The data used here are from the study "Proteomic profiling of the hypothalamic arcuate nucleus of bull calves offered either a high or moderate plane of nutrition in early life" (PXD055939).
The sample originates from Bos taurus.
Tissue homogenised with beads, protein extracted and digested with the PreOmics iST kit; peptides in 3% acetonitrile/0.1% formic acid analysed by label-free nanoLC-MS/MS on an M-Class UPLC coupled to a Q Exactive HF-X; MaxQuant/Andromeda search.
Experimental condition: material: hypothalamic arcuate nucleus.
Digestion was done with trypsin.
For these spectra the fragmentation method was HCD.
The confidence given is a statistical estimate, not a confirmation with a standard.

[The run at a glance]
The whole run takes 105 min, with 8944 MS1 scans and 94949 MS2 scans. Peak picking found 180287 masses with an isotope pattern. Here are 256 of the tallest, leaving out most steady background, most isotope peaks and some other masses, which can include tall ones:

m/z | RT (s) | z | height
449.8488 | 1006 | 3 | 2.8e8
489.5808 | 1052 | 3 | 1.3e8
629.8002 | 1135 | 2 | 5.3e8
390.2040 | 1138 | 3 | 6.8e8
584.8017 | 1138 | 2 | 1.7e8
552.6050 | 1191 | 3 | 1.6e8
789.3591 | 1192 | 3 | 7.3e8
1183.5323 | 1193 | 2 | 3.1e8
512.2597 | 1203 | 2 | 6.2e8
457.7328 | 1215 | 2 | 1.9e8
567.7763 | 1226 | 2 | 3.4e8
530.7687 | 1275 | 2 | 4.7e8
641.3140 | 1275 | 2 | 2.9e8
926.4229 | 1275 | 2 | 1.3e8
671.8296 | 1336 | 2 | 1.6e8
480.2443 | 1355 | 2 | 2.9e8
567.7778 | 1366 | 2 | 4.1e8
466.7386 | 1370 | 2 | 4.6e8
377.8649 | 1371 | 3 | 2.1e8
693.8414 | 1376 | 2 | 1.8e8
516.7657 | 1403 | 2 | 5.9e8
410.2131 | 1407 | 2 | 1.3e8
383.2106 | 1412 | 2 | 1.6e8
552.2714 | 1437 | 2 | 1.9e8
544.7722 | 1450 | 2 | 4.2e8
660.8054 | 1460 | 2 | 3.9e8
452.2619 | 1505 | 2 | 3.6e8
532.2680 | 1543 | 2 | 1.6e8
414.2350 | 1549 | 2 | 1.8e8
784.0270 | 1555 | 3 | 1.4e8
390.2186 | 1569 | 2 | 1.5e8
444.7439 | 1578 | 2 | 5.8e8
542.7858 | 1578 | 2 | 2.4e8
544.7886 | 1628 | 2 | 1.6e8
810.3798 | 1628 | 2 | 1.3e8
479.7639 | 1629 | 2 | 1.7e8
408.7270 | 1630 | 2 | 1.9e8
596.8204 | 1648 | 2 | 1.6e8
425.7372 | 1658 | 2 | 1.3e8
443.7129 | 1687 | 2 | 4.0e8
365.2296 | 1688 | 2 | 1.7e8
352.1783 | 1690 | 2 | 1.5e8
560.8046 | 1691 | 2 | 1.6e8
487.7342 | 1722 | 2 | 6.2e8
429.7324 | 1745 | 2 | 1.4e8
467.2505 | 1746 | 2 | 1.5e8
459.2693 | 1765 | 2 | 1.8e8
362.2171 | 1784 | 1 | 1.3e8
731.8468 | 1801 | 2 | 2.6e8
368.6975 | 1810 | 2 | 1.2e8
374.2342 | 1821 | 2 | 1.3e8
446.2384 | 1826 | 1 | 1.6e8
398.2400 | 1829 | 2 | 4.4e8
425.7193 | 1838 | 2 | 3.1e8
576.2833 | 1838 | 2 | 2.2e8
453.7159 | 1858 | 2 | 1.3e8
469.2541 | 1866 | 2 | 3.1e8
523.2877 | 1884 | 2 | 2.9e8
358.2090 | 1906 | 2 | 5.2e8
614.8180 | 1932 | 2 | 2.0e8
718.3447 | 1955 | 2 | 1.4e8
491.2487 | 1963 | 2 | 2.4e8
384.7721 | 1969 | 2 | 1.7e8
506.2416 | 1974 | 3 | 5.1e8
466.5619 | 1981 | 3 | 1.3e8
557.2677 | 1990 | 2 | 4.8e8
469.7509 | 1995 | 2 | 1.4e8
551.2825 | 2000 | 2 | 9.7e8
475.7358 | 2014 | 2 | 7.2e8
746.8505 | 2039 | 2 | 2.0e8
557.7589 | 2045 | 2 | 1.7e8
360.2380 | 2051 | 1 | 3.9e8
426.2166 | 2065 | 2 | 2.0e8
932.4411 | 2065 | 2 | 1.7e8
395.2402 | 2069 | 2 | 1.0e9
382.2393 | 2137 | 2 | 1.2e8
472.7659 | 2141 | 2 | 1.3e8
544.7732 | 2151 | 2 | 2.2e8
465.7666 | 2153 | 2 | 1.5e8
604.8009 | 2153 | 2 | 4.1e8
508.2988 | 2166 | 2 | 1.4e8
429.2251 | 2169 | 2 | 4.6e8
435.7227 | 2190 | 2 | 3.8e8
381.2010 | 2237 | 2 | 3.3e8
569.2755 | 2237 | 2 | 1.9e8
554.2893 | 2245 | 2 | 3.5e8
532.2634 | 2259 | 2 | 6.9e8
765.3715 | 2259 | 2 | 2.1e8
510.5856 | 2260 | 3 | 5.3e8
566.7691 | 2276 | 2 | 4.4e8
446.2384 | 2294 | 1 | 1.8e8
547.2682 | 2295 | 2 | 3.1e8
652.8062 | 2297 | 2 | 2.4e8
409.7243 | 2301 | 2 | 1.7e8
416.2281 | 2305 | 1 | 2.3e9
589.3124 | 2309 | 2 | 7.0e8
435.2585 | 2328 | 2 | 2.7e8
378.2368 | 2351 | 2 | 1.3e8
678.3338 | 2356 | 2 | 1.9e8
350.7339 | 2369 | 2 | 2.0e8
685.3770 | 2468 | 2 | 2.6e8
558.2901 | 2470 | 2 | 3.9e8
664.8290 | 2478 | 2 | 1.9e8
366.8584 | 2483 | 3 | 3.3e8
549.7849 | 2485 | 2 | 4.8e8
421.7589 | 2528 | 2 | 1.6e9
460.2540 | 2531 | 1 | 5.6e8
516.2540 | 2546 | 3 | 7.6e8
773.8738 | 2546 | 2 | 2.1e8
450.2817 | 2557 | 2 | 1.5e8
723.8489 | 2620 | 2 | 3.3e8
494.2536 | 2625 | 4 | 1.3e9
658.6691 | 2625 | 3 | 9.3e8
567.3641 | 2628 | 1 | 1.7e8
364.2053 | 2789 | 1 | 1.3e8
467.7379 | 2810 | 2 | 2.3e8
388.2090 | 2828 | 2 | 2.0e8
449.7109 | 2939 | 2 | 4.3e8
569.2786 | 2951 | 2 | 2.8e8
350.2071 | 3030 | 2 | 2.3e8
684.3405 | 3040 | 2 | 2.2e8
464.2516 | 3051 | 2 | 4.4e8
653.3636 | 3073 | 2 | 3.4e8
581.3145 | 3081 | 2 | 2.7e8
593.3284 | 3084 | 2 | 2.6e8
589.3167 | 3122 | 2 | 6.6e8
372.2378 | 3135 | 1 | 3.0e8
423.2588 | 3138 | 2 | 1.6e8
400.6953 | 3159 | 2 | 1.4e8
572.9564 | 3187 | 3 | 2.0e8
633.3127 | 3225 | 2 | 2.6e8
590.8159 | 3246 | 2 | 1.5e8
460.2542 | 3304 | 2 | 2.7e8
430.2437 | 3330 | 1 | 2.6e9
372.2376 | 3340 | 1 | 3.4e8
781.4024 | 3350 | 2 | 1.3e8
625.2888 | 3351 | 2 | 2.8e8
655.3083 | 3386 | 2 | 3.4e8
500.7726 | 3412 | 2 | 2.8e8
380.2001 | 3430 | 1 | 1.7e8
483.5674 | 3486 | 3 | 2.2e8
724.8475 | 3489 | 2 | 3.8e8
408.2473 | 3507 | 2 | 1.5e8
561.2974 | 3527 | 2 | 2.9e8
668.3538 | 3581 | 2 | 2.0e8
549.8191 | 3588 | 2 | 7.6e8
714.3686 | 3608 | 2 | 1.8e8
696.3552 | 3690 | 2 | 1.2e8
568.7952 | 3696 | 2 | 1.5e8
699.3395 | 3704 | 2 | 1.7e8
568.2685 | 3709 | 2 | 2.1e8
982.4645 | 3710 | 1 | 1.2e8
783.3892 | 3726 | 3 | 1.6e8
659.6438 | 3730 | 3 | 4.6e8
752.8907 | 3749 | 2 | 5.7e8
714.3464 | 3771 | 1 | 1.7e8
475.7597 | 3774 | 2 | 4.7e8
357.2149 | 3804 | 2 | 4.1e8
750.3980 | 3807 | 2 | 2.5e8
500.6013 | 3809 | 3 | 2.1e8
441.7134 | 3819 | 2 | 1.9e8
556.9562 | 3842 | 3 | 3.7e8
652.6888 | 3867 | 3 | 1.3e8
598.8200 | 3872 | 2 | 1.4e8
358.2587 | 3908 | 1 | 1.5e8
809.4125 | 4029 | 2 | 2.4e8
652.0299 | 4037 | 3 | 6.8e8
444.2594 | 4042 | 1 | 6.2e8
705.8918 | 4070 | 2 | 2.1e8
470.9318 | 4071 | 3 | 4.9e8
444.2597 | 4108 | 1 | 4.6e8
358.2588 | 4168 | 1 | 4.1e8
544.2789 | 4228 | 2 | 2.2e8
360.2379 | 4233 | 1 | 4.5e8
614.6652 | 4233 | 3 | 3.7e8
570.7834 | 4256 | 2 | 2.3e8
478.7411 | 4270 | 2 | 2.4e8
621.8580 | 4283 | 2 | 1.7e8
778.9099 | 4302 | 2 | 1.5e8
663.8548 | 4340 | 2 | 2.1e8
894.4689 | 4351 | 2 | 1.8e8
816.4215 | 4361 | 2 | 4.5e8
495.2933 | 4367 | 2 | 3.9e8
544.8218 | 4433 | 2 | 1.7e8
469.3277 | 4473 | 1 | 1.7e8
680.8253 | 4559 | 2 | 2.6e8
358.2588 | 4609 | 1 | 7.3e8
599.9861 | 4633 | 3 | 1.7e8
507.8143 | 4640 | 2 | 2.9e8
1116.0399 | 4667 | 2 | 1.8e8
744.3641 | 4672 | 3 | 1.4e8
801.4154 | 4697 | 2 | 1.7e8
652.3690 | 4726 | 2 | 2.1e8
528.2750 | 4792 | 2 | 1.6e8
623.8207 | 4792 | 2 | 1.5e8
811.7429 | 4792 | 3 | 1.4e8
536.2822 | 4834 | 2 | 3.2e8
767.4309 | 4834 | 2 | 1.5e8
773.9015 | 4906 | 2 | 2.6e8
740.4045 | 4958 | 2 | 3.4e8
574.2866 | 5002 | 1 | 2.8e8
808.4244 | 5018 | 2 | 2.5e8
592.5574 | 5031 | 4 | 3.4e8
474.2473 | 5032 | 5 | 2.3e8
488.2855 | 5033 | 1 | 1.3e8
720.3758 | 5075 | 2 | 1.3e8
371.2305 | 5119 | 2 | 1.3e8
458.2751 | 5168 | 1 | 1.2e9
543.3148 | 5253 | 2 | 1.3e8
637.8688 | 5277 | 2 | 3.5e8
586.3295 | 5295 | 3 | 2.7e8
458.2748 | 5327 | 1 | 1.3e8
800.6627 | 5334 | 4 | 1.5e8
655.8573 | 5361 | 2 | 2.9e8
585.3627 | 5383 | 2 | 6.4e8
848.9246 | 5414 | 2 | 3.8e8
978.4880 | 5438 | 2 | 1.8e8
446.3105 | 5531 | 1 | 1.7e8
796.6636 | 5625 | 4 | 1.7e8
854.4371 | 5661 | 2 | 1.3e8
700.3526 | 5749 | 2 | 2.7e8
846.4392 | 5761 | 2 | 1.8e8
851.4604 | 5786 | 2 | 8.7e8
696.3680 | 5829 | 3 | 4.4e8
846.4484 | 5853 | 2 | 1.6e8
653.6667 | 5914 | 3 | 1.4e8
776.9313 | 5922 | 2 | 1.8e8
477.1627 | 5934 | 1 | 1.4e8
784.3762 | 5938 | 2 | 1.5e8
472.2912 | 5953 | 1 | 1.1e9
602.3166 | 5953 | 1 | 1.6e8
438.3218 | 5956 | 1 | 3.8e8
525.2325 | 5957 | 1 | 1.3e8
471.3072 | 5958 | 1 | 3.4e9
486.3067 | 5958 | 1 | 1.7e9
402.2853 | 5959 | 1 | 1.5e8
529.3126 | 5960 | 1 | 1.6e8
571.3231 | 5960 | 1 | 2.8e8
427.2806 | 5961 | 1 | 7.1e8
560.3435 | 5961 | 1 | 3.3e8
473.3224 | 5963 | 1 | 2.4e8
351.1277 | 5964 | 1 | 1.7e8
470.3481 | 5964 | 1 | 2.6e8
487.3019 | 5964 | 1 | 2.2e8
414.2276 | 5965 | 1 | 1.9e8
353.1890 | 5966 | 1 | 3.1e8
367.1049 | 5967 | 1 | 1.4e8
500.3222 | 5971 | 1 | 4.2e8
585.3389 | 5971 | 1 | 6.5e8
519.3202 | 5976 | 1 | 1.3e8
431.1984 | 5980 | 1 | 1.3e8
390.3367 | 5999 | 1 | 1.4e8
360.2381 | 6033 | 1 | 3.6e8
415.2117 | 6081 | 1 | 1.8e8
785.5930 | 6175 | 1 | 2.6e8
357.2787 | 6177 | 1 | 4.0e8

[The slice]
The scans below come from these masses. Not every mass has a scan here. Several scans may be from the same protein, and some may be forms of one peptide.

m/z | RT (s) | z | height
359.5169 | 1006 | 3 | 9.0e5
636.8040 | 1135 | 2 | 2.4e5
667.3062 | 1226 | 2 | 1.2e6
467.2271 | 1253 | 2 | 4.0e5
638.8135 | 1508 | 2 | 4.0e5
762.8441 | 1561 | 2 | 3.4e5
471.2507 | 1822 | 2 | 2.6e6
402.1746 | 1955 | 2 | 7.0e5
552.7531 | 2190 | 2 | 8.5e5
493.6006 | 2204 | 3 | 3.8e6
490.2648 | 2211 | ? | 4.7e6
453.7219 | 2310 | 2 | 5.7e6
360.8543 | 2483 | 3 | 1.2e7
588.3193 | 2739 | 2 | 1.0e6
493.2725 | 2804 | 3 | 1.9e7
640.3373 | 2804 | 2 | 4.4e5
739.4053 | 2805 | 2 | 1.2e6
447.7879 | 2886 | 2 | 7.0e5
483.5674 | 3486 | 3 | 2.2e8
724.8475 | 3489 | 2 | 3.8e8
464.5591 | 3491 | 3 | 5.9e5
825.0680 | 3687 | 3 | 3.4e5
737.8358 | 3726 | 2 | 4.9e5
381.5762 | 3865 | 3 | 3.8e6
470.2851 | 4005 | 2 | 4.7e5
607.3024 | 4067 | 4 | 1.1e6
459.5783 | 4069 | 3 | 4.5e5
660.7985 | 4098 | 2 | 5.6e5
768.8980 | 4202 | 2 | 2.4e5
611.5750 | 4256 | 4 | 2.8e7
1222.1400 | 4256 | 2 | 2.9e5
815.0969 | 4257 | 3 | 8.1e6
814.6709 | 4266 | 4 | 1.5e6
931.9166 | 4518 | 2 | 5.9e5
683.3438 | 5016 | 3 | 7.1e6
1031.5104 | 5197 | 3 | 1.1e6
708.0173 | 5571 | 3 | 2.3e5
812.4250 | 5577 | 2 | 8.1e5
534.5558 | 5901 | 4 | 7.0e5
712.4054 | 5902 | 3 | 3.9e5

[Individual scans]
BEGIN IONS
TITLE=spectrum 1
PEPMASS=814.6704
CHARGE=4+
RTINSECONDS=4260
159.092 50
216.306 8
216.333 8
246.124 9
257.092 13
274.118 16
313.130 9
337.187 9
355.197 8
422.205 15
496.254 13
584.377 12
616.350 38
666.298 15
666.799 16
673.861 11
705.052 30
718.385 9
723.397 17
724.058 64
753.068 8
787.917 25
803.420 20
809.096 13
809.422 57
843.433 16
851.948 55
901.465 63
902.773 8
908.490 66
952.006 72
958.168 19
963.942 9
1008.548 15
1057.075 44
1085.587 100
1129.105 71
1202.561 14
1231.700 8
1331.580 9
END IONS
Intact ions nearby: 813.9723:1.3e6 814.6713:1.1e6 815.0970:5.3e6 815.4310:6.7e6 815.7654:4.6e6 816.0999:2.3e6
Top candidate: [+42.0106]-MPVDLSKWSGPLSLQEVDERPQHPLQVK
ID confidence: 90%
From: Phosphatidylethanolamine-binding protein 1 (PEBP1, P13696)
Ion assignments: 159.092 [immonium W]; 246.124 [internal-WS-CO]; 274.118 [internal-WS]; 355.197 [internal-SGPL]; 584.377 [y5]; 616.350 [y10++]; 673.861 [y11++]; 705.052 [y18+++]; 723.397 [y12++]; 724.058 [y19+++]; 753.068 [y20+++]; 787.917 [y13++]; 843.433 [y14-NH3++]; 851.948 [y14++]; 908.490 [y15++]; 952.006 [y16++]; 1008.548 [y17++]; 1057.075 [y18++]; 1085.587 [y19++]; 1129.105 [y20++]; 1231.700 [y10]

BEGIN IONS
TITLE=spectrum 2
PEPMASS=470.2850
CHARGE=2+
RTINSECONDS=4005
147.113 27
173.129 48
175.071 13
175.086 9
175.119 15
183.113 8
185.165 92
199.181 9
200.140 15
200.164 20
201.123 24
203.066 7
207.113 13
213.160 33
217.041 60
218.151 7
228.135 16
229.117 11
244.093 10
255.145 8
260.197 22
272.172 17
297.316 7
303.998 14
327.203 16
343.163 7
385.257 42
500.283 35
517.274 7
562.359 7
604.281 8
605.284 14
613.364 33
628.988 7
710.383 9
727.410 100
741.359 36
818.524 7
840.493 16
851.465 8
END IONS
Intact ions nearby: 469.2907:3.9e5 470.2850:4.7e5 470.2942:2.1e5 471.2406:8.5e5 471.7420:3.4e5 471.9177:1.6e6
Top candidate: VLNIDIPR
ID confidence: 99%
From: S1 RNA-binding domain-containing protein 1 (SRBD1, G3N3X2)
Ion assignments: 175.119 [y1]; 185.165 [a2]; 200.140 [internal-LN-CO]; 201.123 [internal-ID-CO]; 213.160 [b2]; 228.135 [internal-LN]; 229.117 [internal-ID]; 255.145 [y2-NH3]; 272.172 [y2]; 327.203 [b3]; 343.163 [internal-NID]; 385.257 [y3]; 500.283 [y4]; 613.364 [y5]; 710.383 [y6-NH3]; 727.410 [y6]; 840.493 [y7]

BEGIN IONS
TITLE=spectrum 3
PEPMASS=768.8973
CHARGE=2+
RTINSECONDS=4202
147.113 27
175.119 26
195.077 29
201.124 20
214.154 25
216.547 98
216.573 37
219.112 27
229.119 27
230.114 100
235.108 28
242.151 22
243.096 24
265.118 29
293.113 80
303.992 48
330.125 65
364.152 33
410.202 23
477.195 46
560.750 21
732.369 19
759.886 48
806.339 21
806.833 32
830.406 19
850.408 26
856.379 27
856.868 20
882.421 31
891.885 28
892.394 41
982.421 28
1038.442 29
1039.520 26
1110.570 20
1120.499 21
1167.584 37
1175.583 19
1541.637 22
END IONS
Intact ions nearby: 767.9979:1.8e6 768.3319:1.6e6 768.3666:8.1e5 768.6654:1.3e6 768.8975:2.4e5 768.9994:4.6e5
Top candidate: QIQGAETEFSSLVK
ID confidence: 90%
From: eIF-2-alpha kinase GCN2 (EIF2AK4, E1BAL6)
Ion assignments: 147.113 [y1]; 214.154 [a2]; 242.151 [b2]; 410.202 [b4-NH3]; 759.886 [prec-H2O++]; 1039.520 [y9]; 1110.570 [y10]; 1167.584 [y11]

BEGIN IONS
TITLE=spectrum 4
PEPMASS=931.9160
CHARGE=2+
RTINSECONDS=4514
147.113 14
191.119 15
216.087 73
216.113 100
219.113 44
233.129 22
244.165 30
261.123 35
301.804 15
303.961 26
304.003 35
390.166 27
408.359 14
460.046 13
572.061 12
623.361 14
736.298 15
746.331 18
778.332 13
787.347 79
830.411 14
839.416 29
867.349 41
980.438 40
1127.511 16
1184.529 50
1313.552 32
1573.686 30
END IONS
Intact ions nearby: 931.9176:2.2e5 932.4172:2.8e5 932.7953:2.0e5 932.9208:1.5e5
Top candidate: FAAPYEGFIC[+57.0215]ESDQTK
ID confidence: 99%
From: Cadherin 11 (CDH11, A2VDQ6)
Ion assignments: 147.113 [y1]; 191.119 [a2]; 219.113 [b2]; 233.129 [internal-PY-CO]; 261.123 [internal-PY]; 390.166 [internal-PYE]; 787.347 [y13++]; 867.349 [y7]; 980.438 [y8]; 1127.511 [y9]; 1184.529 [y10]; 1573.686 [y13]

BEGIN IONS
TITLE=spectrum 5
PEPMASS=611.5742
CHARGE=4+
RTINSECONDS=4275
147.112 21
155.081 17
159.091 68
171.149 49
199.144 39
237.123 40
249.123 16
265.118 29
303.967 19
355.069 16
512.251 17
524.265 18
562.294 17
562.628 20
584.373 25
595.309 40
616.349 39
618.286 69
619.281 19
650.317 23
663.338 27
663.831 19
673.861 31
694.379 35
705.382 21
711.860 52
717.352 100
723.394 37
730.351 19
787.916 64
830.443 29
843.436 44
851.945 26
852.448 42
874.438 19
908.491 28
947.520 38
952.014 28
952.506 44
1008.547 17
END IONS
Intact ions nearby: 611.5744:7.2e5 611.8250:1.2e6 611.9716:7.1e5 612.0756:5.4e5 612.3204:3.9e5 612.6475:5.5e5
Against scan 1, the neutral mass is about 812.38 Da lighter. The peaks in common include scan 1's y10++, y11++, y12++, y13++, y14++, y15++, y16++ and y17++.
Top candidate: WSGPLSLQEVDERPQHPLQVK
ID confidence: 99%
From: Phosphatidylethanolamine-binding protein 1 (PEBP1, P13696)
Ion assignments: 147.112 [y1]; 159.091 [immonium W]; 584.373 [y5]; 616.349 [y10++]; 673.861 [y11++]; 723.394 [y12++]; 787.916 [y13++]; 843.436 [y14-NH3++]; 851.945 [y14++]; 852.448 [y14++ isotope]; 908.491 [y15++]; 952.014 [y16++]; 1008.547 [y17++]

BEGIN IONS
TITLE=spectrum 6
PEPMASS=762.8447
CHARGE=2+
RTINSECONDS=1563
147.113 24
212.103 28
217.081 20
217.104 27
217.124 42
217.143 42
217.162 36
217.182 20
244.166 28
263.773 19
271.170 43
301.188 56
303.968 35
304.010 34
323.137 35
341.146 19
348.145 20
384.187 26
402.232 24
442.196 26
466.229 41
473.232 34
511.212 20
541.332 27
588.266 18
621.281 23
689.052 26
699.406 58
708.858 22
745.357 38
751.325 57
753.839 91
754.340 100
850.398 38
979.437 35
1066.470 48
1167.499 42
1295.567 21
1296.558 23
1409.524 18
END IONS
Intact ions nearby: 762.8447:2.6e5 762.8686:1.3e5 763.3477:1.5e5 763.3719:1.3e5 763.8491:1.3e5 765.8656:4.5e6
Top candidate: QTQTSEVYDGDGPK
ID confidence: 99%
From: Pericentriolar material 1 (PCM1, A0A3Q1LX22)
Ion assignments: 147.113 [y1]; 212.103 [b2-H2O]; 217.081 [internal-SE]; 244.166 [y2]; 301.188 [y3]; 341.146 [b3-NH3]; 442.196 [b4-NH3]; 473.232 [y5]; 588.266 [y6]; 751.325 [y7]; 753.839 [prec-H2O++]; 754.340 [prec-NH3++]; 850.398 [y8]; 979.437 [y9]; 1066.470 [y10]; 1167.499 [y11]; 1295.567 [y12]

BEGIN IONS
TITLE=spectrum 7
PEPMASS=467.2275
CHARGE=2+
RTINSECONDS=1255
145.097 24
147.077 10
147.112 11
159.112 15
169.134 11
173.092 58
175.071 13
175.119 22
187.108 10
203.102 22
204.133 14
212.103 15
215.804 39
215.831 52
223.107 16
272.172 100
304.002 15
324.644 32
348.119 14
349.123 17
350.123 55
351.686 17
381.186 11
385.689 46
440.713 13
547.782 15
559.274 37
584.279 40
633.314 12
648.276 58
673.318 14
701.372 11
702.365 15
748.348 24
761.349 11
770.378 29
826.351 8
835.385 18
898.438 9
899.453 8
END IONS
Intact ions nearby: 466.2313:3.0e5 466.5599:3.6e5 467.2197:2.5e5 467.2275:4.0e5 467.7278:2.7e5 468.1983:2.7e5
Top candidate: TALPNM[+15.9949]DR
ID confidence: 85%
From: Cadherin 11 (CDH11, A2VDQ6)
Ion assignments: 145.097 [a2]; 173.092 [b2]; 175.119 [y1]; 324.644 [y5++]; 381.186 [y6++]; 584.279 [y5-CH4SO]; 648.276 [y5]; 761.349 [y6]

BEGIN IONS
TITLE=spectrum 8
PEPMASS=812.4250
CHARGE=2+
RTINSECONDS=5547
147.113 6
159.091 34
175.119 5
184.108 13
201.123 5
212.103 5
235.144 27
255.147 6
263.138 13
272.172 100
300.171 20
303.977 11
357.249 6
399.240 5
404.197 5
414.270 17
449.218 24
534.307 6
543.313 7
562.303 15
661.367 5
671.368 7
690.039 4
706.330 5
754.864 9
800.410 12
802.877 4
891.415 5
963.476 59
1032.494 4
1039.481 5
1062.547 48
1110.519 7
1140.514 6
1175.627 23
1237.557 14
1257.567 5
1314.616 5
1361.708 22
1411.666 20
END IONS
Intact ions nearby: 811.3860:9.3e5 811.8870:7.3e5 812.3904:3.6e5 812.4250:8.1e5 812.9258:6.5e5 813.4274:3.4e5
Top candidate: YVWLVYEQEGPLK
ID confidence: 99%
From: Phosphatidylethanolamine-binding protein 1 (PEBP1, P13696)
Ion assignments: 147.113 [y1]; 159.091 [immonium W]; 235.144 [a2]; 263.138 [b2]; 300.171 [internal-WL]; 357.249 [y3]; 399.240 [internal-VWL]; 414.270 [y4]; 449.218 [b3]; 534.307 [a4]; 543.313 [y5]; 562.303 [b4]; 661.367 [b5]; 671.368 [y6]; 800.410 [y7]; 963.476 [y8]; 1062.547 [y9]; 1175.627 [y10]; 1361.708 [y11]

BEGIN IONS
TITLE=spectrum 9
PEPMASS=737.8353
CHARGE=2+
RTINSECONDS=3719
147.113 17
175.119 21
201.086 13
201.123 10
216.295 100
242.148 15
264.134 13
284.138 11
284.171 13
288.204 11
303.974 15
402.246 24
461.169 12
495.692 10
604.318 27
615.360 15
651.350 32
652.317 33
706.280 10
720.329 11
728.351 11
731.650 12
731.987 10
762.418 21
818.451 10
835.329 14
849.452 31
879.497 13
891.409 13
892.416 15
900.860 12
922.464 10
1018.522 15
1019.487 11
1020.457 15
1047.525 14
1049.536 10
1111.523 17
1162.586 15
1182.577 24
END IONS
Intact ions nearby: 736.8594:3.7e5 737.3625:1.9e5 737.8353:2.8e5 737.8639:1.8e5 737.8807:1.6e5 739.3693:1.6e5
Top candidate: EAYDM[+15.9949]SFNVNLR
ID confidence: 99%
From: a variant or close relative of L-xylulose reductase (DCXR, Q1JP75)
Ion assignments: 175.119 [y1]; 201.086 [b2]; 288.204 [y2]; 402.246 [y3]; 461.169 [b4-H2O]; 615.360 [y5]; 762.418 [y6]; 849.452 [y7]; 1047.525 [y9-CH4SO]; 1111.523 [y9]

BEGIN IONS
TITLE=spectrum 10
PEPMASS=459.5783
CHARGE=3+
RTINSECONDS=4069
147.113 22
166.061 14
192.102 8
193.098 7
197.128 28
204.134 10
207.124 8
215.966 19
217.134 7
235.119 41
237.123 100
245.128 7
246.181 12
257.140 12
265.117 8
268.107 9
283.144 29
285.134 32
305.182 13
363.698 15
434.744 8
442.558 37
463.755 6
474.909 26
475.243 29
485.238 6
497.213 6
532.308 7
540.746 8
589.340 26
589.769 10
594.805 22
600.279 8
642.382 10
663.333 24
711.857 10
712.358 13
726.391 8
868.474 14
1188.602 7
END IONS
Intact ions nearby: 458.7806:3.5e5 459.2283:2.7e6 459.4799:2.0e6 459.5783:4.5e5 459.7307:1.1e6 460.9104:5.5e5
Top candidate: no confident match

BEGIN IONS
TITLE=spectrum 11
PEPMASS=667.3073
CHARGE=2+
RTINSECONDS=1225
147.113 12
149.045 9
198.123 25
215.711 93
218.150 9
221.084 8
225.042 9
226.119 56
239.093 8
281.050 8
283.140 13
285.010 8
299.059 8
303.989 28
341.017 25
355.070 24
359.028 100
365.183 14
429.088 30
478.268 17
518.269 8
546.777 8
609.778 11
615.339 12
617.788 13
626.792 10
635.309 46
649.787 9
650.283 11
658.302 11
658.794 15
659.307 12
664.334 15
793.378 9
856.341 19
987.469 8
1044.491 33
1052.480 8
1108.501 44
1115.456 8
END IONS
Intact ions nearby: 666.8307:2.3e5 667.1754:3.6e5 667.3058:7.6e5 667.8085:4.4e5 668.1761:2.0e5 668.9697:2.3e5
Top candidate: PQGSGNEADLM[+15.9949]AK
ID confidence: 99%
From: Spermatogenesis associated serine rich 2 like (SPATS2L, A0A3Q1NMR2)
Ion assignments: 147.113 [y1]; 198.123 [a2]; 218.150 [y2]; 226.119 [b2]; 283.140 [b3]; 365.183 [y3]; 478.268 [y4]; 609.778 [y12-H2O++]; 635.309 [prec-CH4SO++]; 658.302 [prec-H2O++]; 658.794 [prec-NH3++]; 664.334 [y6]; 793.378 [y7]; 856.341 [b9]; 987.469 [y10-CH4SO]; 1044.491 [y11-CH4SO]; 1108.501 [y11]

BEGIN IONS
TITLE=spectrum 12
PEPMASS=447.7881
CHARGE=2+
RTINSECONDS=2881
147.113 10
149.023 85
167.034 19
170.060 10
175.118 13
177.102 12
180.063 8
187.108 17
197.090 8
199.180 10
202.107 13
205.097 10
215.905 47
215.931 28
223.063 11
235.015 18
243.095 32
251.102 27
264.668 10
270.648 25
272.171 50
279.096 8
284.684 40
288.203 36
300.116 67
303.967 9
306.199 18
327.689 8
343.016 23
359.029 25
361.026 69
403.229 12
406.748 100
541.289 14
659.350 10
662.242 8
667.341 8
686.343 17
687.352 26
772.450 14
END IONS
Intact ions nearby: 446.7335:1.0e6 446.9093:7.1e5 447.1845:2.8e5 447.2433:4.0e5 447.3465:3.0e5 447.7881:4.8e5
Top candidate: no reliable match

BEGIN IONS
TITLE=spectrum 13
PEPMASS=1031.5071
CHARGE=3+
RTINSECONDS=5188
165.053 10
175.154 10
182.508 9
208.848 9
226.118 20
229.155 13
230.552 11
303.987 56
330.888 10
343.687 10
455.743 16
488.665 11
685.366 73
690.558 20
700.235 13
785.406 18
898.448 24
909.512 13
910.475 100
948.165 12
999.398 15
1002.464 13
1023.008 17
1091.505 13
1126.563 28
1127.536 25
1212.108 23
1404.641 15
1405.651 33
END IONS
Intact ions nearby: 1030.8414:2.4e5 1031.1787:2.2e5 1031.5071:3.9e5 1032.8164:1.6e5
Top candidate: unidentified

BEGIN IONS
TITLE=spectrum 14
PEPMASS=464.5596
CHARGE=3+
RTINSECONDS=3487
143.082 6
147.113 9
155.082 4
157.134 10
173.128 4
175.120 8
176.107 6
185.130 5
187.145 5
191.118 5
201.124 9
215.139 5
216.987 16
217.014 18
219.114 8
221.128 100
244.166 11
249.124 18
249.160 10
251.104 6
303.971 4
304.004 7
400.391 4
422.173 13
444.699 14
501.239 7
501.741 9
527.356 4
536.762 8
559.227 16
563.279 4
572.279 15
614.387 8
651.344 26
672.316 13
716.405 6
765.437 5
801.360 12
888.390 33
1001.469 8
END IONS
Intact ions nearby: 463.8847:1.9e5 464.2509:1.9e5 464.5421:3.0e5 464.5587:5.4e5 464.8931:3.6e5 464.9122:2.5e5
Top candidate: TFAALSELHC[+57.0215]DK
ID confidence: 99%
From: Hemoglobin subunit beta (HBB, P02070) (or a close relative)
Ion assignments: 143.082 [internal-AA]; 147.113 [y1]; 157.134 [internal-AL-CO]; 173.128 [internal-LS-CO]; 185.130 [internal-AL]; 191.118 [internal-FA-CO]; 201.124 [internal-LS]; 219.114 [internal-FA]; 221.128 [a2]; 249.124 [b2]; 422.173 [y3]; 444.699 [y7++]; 501.239 [y8++]; 501.741 [y8++ isotope]; 536.762 [y9++]; 559.227 [y4]; 563.279 [y10-H2O++]; 572.279 [y10++]; 672.316 [y5]; 801.360 [y6]; 888.390 [y7]; 1001.469 [y8]

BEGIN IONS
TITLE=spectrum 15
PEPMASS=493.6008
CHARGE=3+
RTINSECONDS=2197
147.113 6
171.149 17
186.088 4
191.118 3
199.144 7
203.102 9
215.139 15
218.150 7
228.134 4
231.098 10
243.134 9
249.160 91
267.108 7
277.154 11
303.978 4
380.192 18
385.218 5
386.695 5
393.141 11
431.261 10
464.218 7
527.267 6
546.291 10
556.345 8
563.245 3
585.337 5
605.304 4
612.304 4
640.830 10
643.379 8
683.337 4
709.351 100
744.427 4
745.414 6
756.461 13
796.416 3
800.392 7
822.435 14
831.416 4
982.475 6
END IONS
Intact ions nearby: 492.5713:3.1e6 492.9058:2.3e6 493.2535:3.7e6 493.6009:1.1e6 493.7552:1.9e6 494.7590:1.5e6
Top candidate: VVAGVAN[+0.9840]ALAHRYH
ID confidence: 85%
From: Hemoglobin subunit beta (HBB, P02070) (or a close relative)
Ion assignments: 171.149 [a2]; 199.144 [b2]; 527.267 [y9++]; 605.304 [y11++]; 612.304 [y4]; 640.830 [y12++]; 683.337 [y5]; 796.416 [y6]; 982.475 [y8]

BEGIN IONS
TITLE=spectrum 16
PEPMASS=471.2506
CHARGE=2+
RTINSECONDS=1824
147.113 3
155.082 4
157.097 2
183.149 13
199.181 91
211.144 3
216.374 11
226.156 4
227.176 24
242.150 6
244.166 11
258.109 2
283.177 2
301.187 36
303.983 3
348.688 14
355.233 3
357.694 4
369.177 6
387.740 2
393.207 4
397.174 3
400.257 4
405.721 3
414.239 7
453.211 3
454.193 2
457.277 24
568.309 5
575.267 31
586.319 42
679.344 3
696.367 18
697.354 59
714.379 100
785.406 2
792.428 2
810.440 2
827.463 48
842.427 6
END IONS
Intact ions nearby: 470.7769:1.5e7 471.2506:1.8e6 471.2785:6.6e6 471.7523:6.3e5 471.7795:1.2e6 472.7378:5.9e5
Top candidate: VGPIPSEDK
ID confidence: 90%
From: Fragile X messenger ribonucleoprotein 1 (FMR1, A0A3Q1LTC7)
Ion assignments: 147.113 [y1]; 157.097 [b2]; 226.156 [a3]; 393.207 [y7++]; 575.267 [y5]; 785.406 [y7]; 842.427 [y8]
Probable second peptide in the scan: ILQEGVGPK/2 at m/z 470.78, with 227.176 [b2]; 244.166 [y2]; 301.187 [y3]; 355.233 [b3]; 400.257 [y4]; 457.277 [y5]; 586.319 [y6]; 714.379 [y7]; 827.463 [y8]

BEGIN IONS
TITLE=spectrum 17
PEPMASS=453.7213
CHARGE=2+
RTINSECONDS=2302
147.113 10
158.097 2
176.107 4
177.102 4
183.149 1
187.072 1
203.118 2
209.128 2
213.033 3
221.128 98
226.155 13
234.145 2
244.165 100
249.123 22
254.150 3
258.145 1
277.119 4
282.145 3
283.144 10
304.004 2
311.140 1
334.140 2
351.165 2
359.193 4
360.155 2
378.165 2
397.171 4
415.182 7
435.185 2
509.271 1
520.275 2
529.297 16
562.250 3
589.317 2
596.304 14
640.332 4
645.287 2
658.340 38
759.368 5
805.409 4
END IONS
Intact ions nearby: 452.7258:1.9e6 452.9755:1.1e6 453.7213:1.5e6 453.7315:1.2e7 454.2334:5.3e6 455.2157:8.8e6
Top candidate: FYSGTGFK
ID confidence: 90%
From: V-type proton ATPase 116 kDa subunit a 1 (ATP6V0A1, Q29466)
Ion assignments: 147.113 [y1]; 283.144 [a2]; 311.140 [b2]; 509.271 [y5]; 596.304 [y6]; 759.368 [y7]

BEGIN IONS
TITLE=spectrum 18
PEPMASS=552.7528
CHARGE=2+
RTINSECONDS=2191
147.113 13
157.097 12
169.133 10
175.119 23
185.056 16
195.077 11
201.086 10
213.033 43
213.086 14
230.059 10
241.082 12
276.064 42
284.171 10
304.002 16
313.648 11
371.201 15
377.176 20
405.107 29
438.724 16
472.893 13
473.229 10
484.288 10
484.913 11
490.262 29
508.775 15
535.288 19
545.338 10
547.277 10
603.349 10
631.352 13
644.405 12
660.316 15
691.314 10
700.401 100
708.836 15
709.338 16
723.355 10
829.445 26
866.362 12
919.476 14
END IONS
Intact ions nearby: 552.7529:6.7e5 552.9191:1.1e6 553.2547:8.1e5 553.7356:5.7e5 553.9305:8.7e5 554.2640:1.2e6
Top candidate: C[+57.0215]DEPILSN[+0.9840]R
ID confidence: 98%
From: Phosphatidylethanolamine-binding protein 1 (PEBP1, P13696)
Ion assignments: 175.119 [y1]; 276.064 [b2]; 377.176 [y3]; 405.107 [b3]; 473.229 [y4-NH3]; 490.262 [y4]; 603.349 [y5]; 700.401 [y6]; 829.445 [y7]

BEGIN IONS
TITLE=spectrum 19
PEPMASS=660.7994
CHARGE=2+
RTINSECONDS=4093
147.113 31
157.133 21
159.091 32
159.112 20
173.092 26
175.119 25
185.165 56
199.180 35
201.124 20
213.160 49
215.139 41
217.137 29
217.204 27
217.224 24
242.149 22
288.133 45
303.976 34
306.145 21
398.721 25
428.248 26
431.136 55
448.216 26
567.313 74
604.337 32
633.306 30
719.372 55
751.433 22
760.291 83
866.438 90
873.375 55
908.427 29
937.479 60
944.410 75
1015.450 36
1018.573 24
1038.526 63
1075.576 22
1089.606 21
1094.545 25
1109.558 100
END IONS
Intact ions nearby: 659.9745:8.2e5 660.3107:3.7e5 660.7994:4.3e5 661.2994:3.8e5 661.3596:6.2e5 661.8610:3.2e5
Top candidate: GTFAALSELHC[+57.0215]D
ID confidence: 90%
From: Hemoglobin subunit beta (HBB, P02070) (or a close relative)
Ion assignments: 288.133 [b3-H2O]; 306.145 [b3]; 431.136 [y3]; 448.216 [b5]; 760.291 [y6]; 873.375 [y7]; 944.410 [y8]; 1015.450 [y9]

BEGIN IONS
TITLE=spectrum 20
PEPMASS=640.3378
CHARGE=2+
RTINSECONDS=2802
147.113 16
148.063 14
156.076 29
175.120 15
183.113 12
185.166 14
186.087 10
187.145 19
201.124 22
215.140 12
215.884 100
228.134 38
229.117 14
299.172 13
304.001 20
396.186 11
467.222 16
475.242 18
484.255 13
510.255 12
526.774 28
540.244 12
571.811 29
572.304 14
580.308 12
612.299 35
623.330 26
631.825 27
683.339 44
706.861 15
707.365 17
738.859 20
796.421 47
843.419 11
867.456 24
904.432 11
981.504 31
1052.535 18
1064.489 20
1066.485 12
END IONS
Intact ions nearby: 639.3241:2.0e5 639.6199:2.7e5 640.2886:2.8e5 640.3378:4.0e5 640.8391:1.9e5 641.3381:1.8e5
Compared with scan 15, this peptide measures about 199.12 Da lighter. Recurring here: that scan's y4, y5 and y6.
Top candidate: AGVANALAHRYH
ID confidence: 99%
From: Hemoglobin subunit beta (HBB, P02070) (or a close relative)
Ion assignments: 156.076 [y1]; 186.087 [internal-AN]; 228.134 [b3]; 299.172 [b4]; 396.186 [b5-NH3]; 467.222 [b6-NH3]; 475.242 [y3]; 484.255 [b6]; 526.774 [y9++]; 580.308 [b7-NH3]; 612.299 [y4]; 631.825 [prec-NH3++]; 683.339 [y5]; 796.421 [y6]; 867.456 [y7]; 981.504 [y8]; 1052.535 [y9]

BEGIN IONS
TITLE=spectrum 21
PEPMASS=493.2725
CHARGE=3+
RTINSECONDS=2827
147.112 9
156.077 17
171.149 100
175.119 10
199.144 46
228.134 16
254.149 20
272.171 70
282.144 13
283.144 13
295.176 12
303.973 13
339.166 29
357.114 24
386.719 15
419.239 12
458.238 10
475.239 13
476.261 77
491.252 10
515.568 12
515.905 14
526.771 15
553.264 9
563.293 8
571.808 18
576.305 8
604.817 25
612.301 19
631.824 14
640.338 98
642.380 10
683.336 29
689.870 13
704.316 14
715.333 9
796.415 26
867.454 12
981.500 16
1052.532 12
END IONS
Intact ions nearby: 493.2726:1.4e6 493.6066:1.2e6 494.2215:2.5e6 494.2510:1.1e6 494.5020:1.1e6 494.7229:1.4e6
Against scan 15, the neutral mass is about 0.98 Da lighter. The peaks in common include that scan's b2, y4, y5 and y6. Moved by the same mass, divided by the ion's charge: scan 15's y8 to 981.500, y9++ to 526.771, y11++ to 604.817, y12++ to 640.338.
Top candidate: VVAGVANALAHRYH
ID confidence: 99%
From: Hemoglobin subunit beta (HBB, P02070) (or a close relative)
Ion assignments: 156.077 [y1]; 171.149 [a2]; 199.144 [b2]; 228.134 [internal-VAG]; 475.239 [y3]; 491.252 [y8++]; 526.771 [y9++]; 576.305 [y10++]; 604.817 [y11++]; 612.301 [y4]; 631.824 [y12-NH3++]; 640.338 [y12++]; 683.336 [y5]; 689.870 [y13++]; 796.415 [y6]; 867.454 [y7]; 981.500 [y8]; 1052.532 [y9]

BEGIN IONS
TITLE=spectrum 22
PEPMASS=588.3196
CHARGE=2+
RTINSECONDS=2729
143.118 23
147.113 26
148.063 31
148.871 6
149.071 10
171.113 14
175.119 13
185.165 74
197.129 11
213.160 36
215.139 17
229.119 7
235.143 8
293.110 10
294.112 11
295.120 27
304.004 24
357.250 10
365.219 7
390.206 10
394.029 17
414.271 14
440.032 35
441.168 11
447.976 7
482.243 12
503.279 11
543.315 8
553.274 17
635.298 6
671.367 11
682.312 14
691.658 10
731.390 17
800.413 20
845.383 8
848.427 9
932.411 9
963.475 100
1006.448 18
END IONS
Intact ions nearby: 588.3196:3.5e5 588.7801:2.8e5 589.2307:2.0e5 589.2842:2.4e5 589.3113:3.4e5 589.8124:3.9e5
Relative to scan 8, the neutral mass is about 448.21 Da lighter. Recurring here: scan 8's y1, y3, y4, y5, y6, y7 and y8. Shifted by that mass: scan 8's b5 to 213.160 (b2 here).
Top candidate: LVYEQEGPLK
ID confidence: 99%
From: Phosphatidylethanolamine-binding protein 1 (PEBP1, P13696)
Ion assignments: 147.113 [y1]; 185.165 [a2]; 213.160 [b2]; 357.250 [y3]; 414.271 [y4]; 482.243 [y8++]; 543.315 [y5]; 671.367 [y6]; 800.413 [y7]; 963.475 [y8]

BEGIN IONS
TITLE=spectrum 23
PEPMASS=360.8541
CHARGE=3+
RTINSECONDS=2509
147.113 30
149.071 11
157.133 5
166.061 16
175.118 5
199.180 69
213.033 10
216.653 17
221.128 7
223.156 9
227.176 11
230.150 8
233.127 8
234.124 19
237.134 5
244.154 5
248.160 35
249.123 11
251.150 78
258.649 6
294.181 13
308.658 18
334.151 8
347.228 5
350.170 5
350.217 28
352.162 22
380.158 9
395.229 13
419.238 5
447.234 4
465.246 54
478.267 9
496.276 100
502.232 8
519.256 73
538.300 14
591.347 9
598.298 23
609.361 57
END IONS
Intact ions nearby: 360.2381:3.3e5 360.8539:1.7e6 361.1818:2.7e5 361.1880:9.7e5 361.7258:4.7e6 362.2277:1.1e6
Top candidate: LHVDPE[-18.0106]NFK
ID confidence: 85%
From: Hemoglobin subunit beta (HBB, P02070) (or a close relative)
Ion assignments: 147.113 [y1]; 223.156 [a2]; 233.127 [b4++]; 237.134 [internal-HV]; 251.150 [b2]; 294.181 [y2]; 308.658 [y5++]; 350.217 [b3]; 352.162 [internal-HVD]; 447.234 [b4-H2O]; 465.246 [b4]; 502.232 [y4-NH3]; 519.256 [y4]; 598.298 [y5-H2O]

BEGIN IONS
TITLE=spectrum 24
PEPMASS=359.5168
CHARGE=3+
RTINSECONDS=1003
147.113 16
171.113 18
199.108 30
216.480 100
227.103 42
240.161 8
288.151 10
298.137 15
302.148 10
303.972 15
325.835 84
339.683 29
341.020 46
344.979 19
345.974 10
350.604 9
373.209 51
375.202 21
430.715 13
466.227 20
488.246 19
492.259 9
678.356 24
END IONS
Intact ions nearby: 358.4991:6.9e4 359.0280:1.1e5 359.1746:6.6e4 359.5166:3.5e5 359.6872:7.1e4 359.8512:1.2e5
Top candidate: TPEAPAHPEK
ID confidence: 99%
From: Spermatogenesis associated serine rich 2 like (SPATS2L, A0A3Q1NMR2)
Ion assignments: 147.113 [y1]; 171.113 [a2]; 199.108 [b2]; 325.835 [y9+++]; 339.683 [y6++]; 373.209 [y3]; 375.202 [y7++]; 430.715 [y8-H2O++]; 466.227 [internal-PEAPA]; 488.246 [y9++]; 492.259 [y4-H2O]; 678.356 [y6]

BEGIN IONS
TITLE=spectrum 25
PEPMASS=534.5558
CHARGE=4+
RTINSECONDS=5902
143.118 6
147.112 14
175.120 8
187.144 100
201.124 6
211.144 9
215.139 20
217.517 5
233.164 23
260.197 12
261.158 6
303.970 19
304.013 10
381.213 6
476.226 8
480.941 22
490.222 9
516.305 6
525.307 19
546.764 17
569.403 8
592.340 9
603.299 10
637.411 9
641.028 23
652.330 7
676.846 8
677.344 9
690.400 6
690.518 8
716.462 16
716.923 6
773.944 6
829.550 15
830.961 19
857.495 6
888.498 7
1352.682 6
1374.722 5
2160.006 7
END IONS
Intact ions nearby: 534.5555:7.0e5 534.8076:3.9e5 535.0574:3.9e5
Top candidate: TLFLDNHQSHLIFPLVIK
ID confidence: 90%
From: Integrin alpha-8 (ITGA8, E1BNM2)
Ion assignments: 147.112 [y1]; 187.144 [a2]; 211.144 [internal-PL]; 215.139 [b2]; 233.164 [internal-LF-CO]; 260.197 [y2]; 261.158 [internal-LF]; 569.403 [y5]; 641.028 [y16+++]; 716.462 [y6]; 829.550 [y7]; 830.961 [y14++]

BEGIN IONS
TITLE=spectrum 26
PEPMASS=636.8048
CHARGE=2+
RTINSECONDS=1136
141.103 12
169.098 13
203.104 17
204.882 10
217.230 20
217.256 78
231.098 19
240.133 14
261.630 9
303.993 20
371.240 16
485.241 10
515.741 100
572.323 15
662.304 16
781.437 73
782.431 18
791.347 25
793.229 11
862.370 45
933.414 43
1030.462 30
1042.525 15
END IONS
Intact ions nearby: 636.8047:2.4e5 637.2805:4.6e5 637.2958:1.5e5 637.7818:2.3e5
Top candidate: TETC[+57.0215]PQGQPVR
ID confidence: 90%
From: S1 RNA-binding domain-containing protein 1 (SRBD1, G3N3X2)
Ion assignments: 203.104 [a2]; 231.098 [b2]; 371.240 [y3]; 781.437 [y7]; 1042.525 [y9]

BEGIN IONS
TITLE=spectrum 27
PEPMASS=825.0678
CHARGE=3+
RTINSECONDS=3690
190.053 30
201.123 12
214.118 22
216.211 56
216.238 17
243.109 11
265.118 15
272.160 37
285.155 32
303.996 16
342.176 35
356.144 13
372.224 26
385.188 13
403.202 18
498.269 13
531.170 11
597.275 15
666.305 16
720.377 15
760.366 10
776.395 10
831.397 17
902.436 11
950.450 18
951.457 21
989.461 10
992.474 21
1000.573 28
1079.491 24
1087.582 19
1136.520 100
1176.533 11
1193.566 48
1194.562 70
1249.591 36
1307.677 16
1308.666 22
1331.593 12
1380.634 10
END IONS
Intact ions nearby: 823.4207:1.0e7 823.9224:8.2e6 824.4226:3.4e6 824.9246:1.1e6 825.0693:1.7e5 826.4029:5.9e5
Top candidate: VNAVNPTVVM[+15.9949]TPM[+15.9949]GQAAWSDPQK
ID confidence: 90%
From: L-xylulose reductase (DCXR, Q1JP75)
Ion assignments: 214.118 [b2]; 285.155 [b3]; 372.224 [y3]; 498.269 [b5]; 666.305 [y12++]; 760.366 [y6]; 831.397 [y7]; 902.436 [y8]; 1331.593 [y12]

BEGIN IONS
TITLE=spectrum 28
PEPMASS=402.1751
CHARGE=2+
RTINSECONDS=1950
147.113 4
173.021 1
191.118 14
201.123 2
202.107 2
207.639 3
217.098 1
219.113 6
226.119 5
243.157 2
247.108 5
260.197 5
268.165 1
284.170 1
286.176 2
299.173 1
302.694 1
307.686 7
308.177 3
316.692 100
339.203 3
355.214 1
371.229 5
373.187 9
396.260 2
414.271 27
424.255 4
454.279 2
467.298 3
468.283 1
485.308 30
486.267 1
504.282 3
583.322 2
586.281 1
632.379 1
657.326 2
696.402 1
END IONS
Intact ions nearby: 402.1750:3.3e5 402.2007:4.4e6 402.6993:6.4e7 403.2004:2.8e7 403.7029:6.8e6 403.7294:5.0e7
Top candidate: unidentified

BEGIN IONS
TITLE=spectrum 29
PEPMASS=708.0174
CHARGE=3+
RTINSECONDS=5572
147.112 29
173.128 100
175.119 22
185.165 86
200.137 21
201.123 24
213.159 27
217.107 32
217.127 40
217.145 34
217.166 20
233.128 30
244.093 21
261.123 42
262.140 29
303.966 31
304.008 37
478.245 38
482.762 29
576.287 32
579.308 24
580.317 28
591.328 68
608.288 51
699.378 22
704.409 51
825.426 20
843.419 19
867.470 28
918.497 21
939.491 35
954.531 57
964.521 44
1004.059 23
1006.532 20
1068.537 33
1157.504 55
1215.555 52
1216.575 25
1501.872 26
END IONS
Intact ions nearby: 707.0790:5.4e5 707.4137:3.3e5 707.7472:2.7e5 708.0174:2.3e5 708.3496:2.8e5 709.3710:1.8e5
Top candidate: FLESHLDDAEPYLLTMAR with an M+1 precursor
ID confidence: 90%
From: Telomeric repeat-binding factor 2 (TERF2, A0AAA9SI19)
Ion assignments: 175.119 [y1]; 478.245 [y4]; 482.762 [y8++]; 591.328 [y5]; 704.409 [y6]; 867.470 [y7]; 964.521 [y8]; 1157.504 [b10]

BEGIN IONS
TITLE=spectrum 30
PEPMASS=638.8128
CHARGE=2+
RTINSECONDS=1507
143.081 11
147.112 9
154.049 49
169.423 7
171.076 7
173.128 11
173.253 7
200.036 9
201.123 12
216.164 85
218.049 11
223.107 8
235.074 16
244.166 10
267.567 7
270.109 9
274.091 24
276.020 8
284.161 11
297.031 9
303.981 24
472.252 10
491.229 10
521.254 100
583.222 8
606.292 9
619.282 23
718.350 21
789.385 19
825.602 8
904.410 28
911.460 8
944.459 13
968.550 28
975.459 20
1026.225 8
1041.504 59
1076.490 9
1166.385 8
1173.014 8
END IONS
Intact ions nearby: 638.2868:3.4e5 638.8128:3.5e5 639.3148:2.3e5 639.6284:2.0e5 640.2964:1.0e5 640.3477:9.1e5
Top candidate: LSTADAVM[+15.9949]NNPK
ID confidence: 99%
From: Hemoglobin subunit beta (HBB, P02070) (or a close relative)
Ion assignments: 147.112 [y1]; 173.128 [a2]; 201.123 [b2]; 244.166 [y2]; 284.161 [b3-H2O]; 472.252 [y4]; 619.282 [y5]; 718.350 [y6]; 789.385 [y7]; 904.410 [y8]; 975.459 [y9]; 1076.490 [y10]

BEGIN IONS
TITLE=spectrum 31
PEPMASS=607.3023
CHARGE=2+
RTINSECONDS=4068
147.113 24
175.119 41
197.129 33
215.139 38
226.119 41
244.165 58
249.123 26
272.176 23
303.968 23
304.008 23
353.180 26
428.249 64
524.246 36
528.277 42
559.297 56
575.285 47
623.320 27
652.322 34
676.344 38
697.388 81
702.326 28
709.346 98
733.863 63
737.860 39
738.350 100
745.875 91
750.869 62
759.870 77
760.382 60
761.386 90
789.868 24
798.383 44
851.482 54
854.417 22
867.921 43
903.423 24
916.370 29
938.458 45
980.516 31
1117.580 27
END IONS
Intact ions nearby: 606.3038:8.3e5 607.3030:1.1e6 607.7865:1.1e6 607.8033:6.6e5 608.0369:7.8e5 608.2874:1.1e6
Top candidate: no confident match

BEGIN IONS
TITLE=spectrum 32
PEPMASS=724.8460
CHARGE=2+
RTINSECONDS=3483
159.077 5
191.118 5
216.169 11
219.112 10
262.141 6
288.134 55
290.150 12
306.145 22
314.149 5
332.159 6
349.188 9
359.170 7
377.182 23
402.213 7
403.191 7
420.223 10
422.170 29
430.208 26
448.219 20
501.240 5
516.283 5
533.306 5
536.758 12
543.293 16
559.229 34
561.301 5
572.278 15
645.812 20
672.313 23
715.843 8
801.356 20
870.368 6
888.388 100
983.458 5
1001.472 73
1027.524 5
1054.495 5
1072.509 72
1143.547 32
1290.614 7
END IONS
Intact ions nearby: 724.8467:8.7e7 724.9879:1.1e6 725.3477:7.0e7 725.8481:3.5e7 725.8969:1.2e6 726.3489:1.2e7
Compared with scan 14, this peptide measures about 57.02 Da heavier. Shared peaks include scan 14's y4, y5, y6, y7, y8, y8++, y9++ and y10++. Shifted by that mass: scan 14's b2 to 306.145 (b3 here).
Top candidate: GTFAALSELHC[+57.0215]DK
ID confidence: 99%
From: Hemoglobin subunit beta (HBB, P02070) (or a close relative)
Ion assignments: 159.077 [b2]; 191.118 [internal-FA-CO]; 219.112 [internal-FA]; 262.141 [y2]; 288.134 [b3-H2O]; 290.150 [internal-FAA]; 306.145 [b3]; 349.188 [a4]; 359.170 [b4-H2O]; 377.182 [b4]; 420.223 [a5]; 422.170 [y3]; 430.208 [b5-H2O]; 448.219 [b5]; 501.240 [y8++]; 533.306 [a6]; 536.758 [y9++]; 543.293 [b6-H2O]; 559.229 [y4]; 561.301 [b6]; 572.278 [y10++]; 645.812 [y11++]; 672.313 [y5]; 715.843 [prec-H2O++]; 801.356 [y6]; 888.388 [y7]; 983.458 [y8-H2O]; 1001.472 [y8]; 1027.524 [b10]; 1054.495 [y9-H2O]; 1072.509 [y9]; 1143.547 [y10]; 1290.614 [y11]

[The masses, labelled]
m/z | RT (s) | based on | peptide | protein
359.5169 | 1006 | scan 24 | TPEAPAHPEK | SPATS2L
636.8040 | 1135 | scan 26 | TETC[+57.0215]PQGQPVR | SRBD1
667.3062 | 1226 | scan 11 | PQGSGNEADLM[+15.9949]AK | SPATS2L
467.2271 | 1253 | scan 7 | TALPNM[+15.9949]DR | CDH11
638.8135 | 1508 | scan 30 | LSTADAVM[+15.9949]NNPK | HBB (or a close relative)
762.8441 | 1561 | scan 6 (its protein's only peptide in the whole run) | QTQTSEVYDGDGPK | PCM1 (rests on one peptide)
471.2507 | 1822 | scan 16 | VGPIPSEDK | FMR1
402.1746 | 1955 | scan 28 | not assigned | -
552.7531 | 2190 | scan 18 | C[+57.0215]DEPILSN[+0.9840]R | PEBP1
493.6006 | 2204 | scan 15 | VVAGVAN[+0.9840]ALAHRYH | HBB (or a close relative)
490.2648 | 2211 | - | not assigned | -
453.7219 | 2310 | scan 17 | FYSGTGFK | ATP6V0A1
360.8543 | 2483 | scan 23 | LHVDPE[-18.0106]NFK | HBB (or a close relative)
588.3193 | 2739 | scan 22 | LVYEQEGPLK | PEBP1
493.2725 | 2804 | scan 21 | VVAGVANALAHRYH | HBB (or a close relative)
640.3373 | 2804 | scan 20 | AGVANALAHRYH | HBB (or a close relative)
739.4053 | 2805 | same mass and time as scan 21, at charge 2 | VVAGVANALAHRYH | HBB (or a close relative)
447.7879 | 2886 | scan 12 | not assigned | -
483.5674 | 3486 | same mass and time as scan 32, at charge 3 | GTFAALSELHC[+57.0215]DK | HBB (or a close relative)
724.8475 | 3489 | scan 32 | GTFAALSELHC[+57.0215]DK | HBB (or a close relative)
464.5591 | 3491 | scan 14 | TFAALSELHC[+57.0215]DK | HBB (or a close relative)
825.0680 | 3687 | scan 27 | VNAVNPTVVM[+15.9949]TPM[+15.9949]GQAAWSDPQK | DCXR
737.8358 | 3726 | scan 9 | EAYDM[+15.9949]SFNVNLR | a variant or close relative of DCXR
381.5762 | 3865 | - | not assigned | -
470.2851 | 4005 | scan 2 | VLNIDIPR | SRBD1
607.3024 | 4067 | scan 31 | not assigned | -
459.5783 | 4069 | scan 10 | not assigned | -
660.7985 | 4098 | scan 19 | GTFAALSELHC[+57.0215]D | HBB (or a close relative)
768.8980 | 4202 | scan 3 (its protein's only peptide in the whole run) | QIQGAETEFSSLVK | EIF2AK4 (rests on one peptide)
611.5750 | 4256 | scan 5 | WSGPLSLQEVDERPQHPLQVK | PEBP1
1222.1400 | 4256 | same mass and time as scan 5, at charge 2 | WSGPLSLQEVDERPQHPLQVK | PEBP1
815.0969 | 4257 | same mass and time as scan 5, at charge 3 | WSGPLSLQEVDERPQHPLQVK | PEBP1
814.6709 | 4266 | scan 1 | [+42.0106]-MPVDLSKWSGPLSLQEVDERPQHPLQVK | PEBP1
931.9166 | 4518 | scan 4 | FAAPYEGFIC[+57.0215]ESDQTK | CDH11
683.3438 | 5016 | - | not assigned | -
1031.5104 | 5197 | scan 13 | not assigned | -
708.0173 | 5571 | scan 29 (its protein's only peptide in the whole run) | FLESHLDDAEPYLLTMAR with an M+1 precursor | TERF2 (rests on one peptide)
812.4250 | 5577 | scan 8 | YVWLVYEQEGPLK | PEBP1
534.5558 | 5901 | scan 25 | TLFLDNHQSHLIFPLVIK | ITGA8
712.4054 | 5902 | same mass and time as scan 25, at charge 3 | TLFLDNHQSHLIFPLVIK | ITGA8

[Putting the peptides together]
- Scans 1, 5, 8, 18 and 22: 5 peptides of Phosphatidylethanolamine-binding protein 1 (PEBP1, P13696). These scans cover residues 1-28 and 120-141 of its 187 residues.
- Scans 2 and 26: 2 peptides of S1 RNA-binding domain-containing protein 1 (SRBD1, G3N3X2). These scans cover residues 200-210 and 990-997 of its 1008 residues.
- Scans 4 and 7: 2 peptides of Cadherin 11 (CDH11, A2VDQ6). These scans cover residues 219-226 and 488-503 of its 796 residues.
- Scans 9 and 27: 2 peptides of L-xylulose reductase (DCXR, Q1JP75) or of its close relatives.
- Scans 11 and 24: 2 peptides of Spermatogenesis associated serine rich 2 like (SPATS2L, A0A3Q1NMR2). These scans cover residues 460-472 and 506-515 of its 566 residues.
- Scans 14, 15, 19, 20, 21, 23, 30 and 32: 7 peptides of Hemoglobin subunit beta (HBB, P02070). These scans cover residues 47-58, 82-103 and 132-145 of its 145 residues.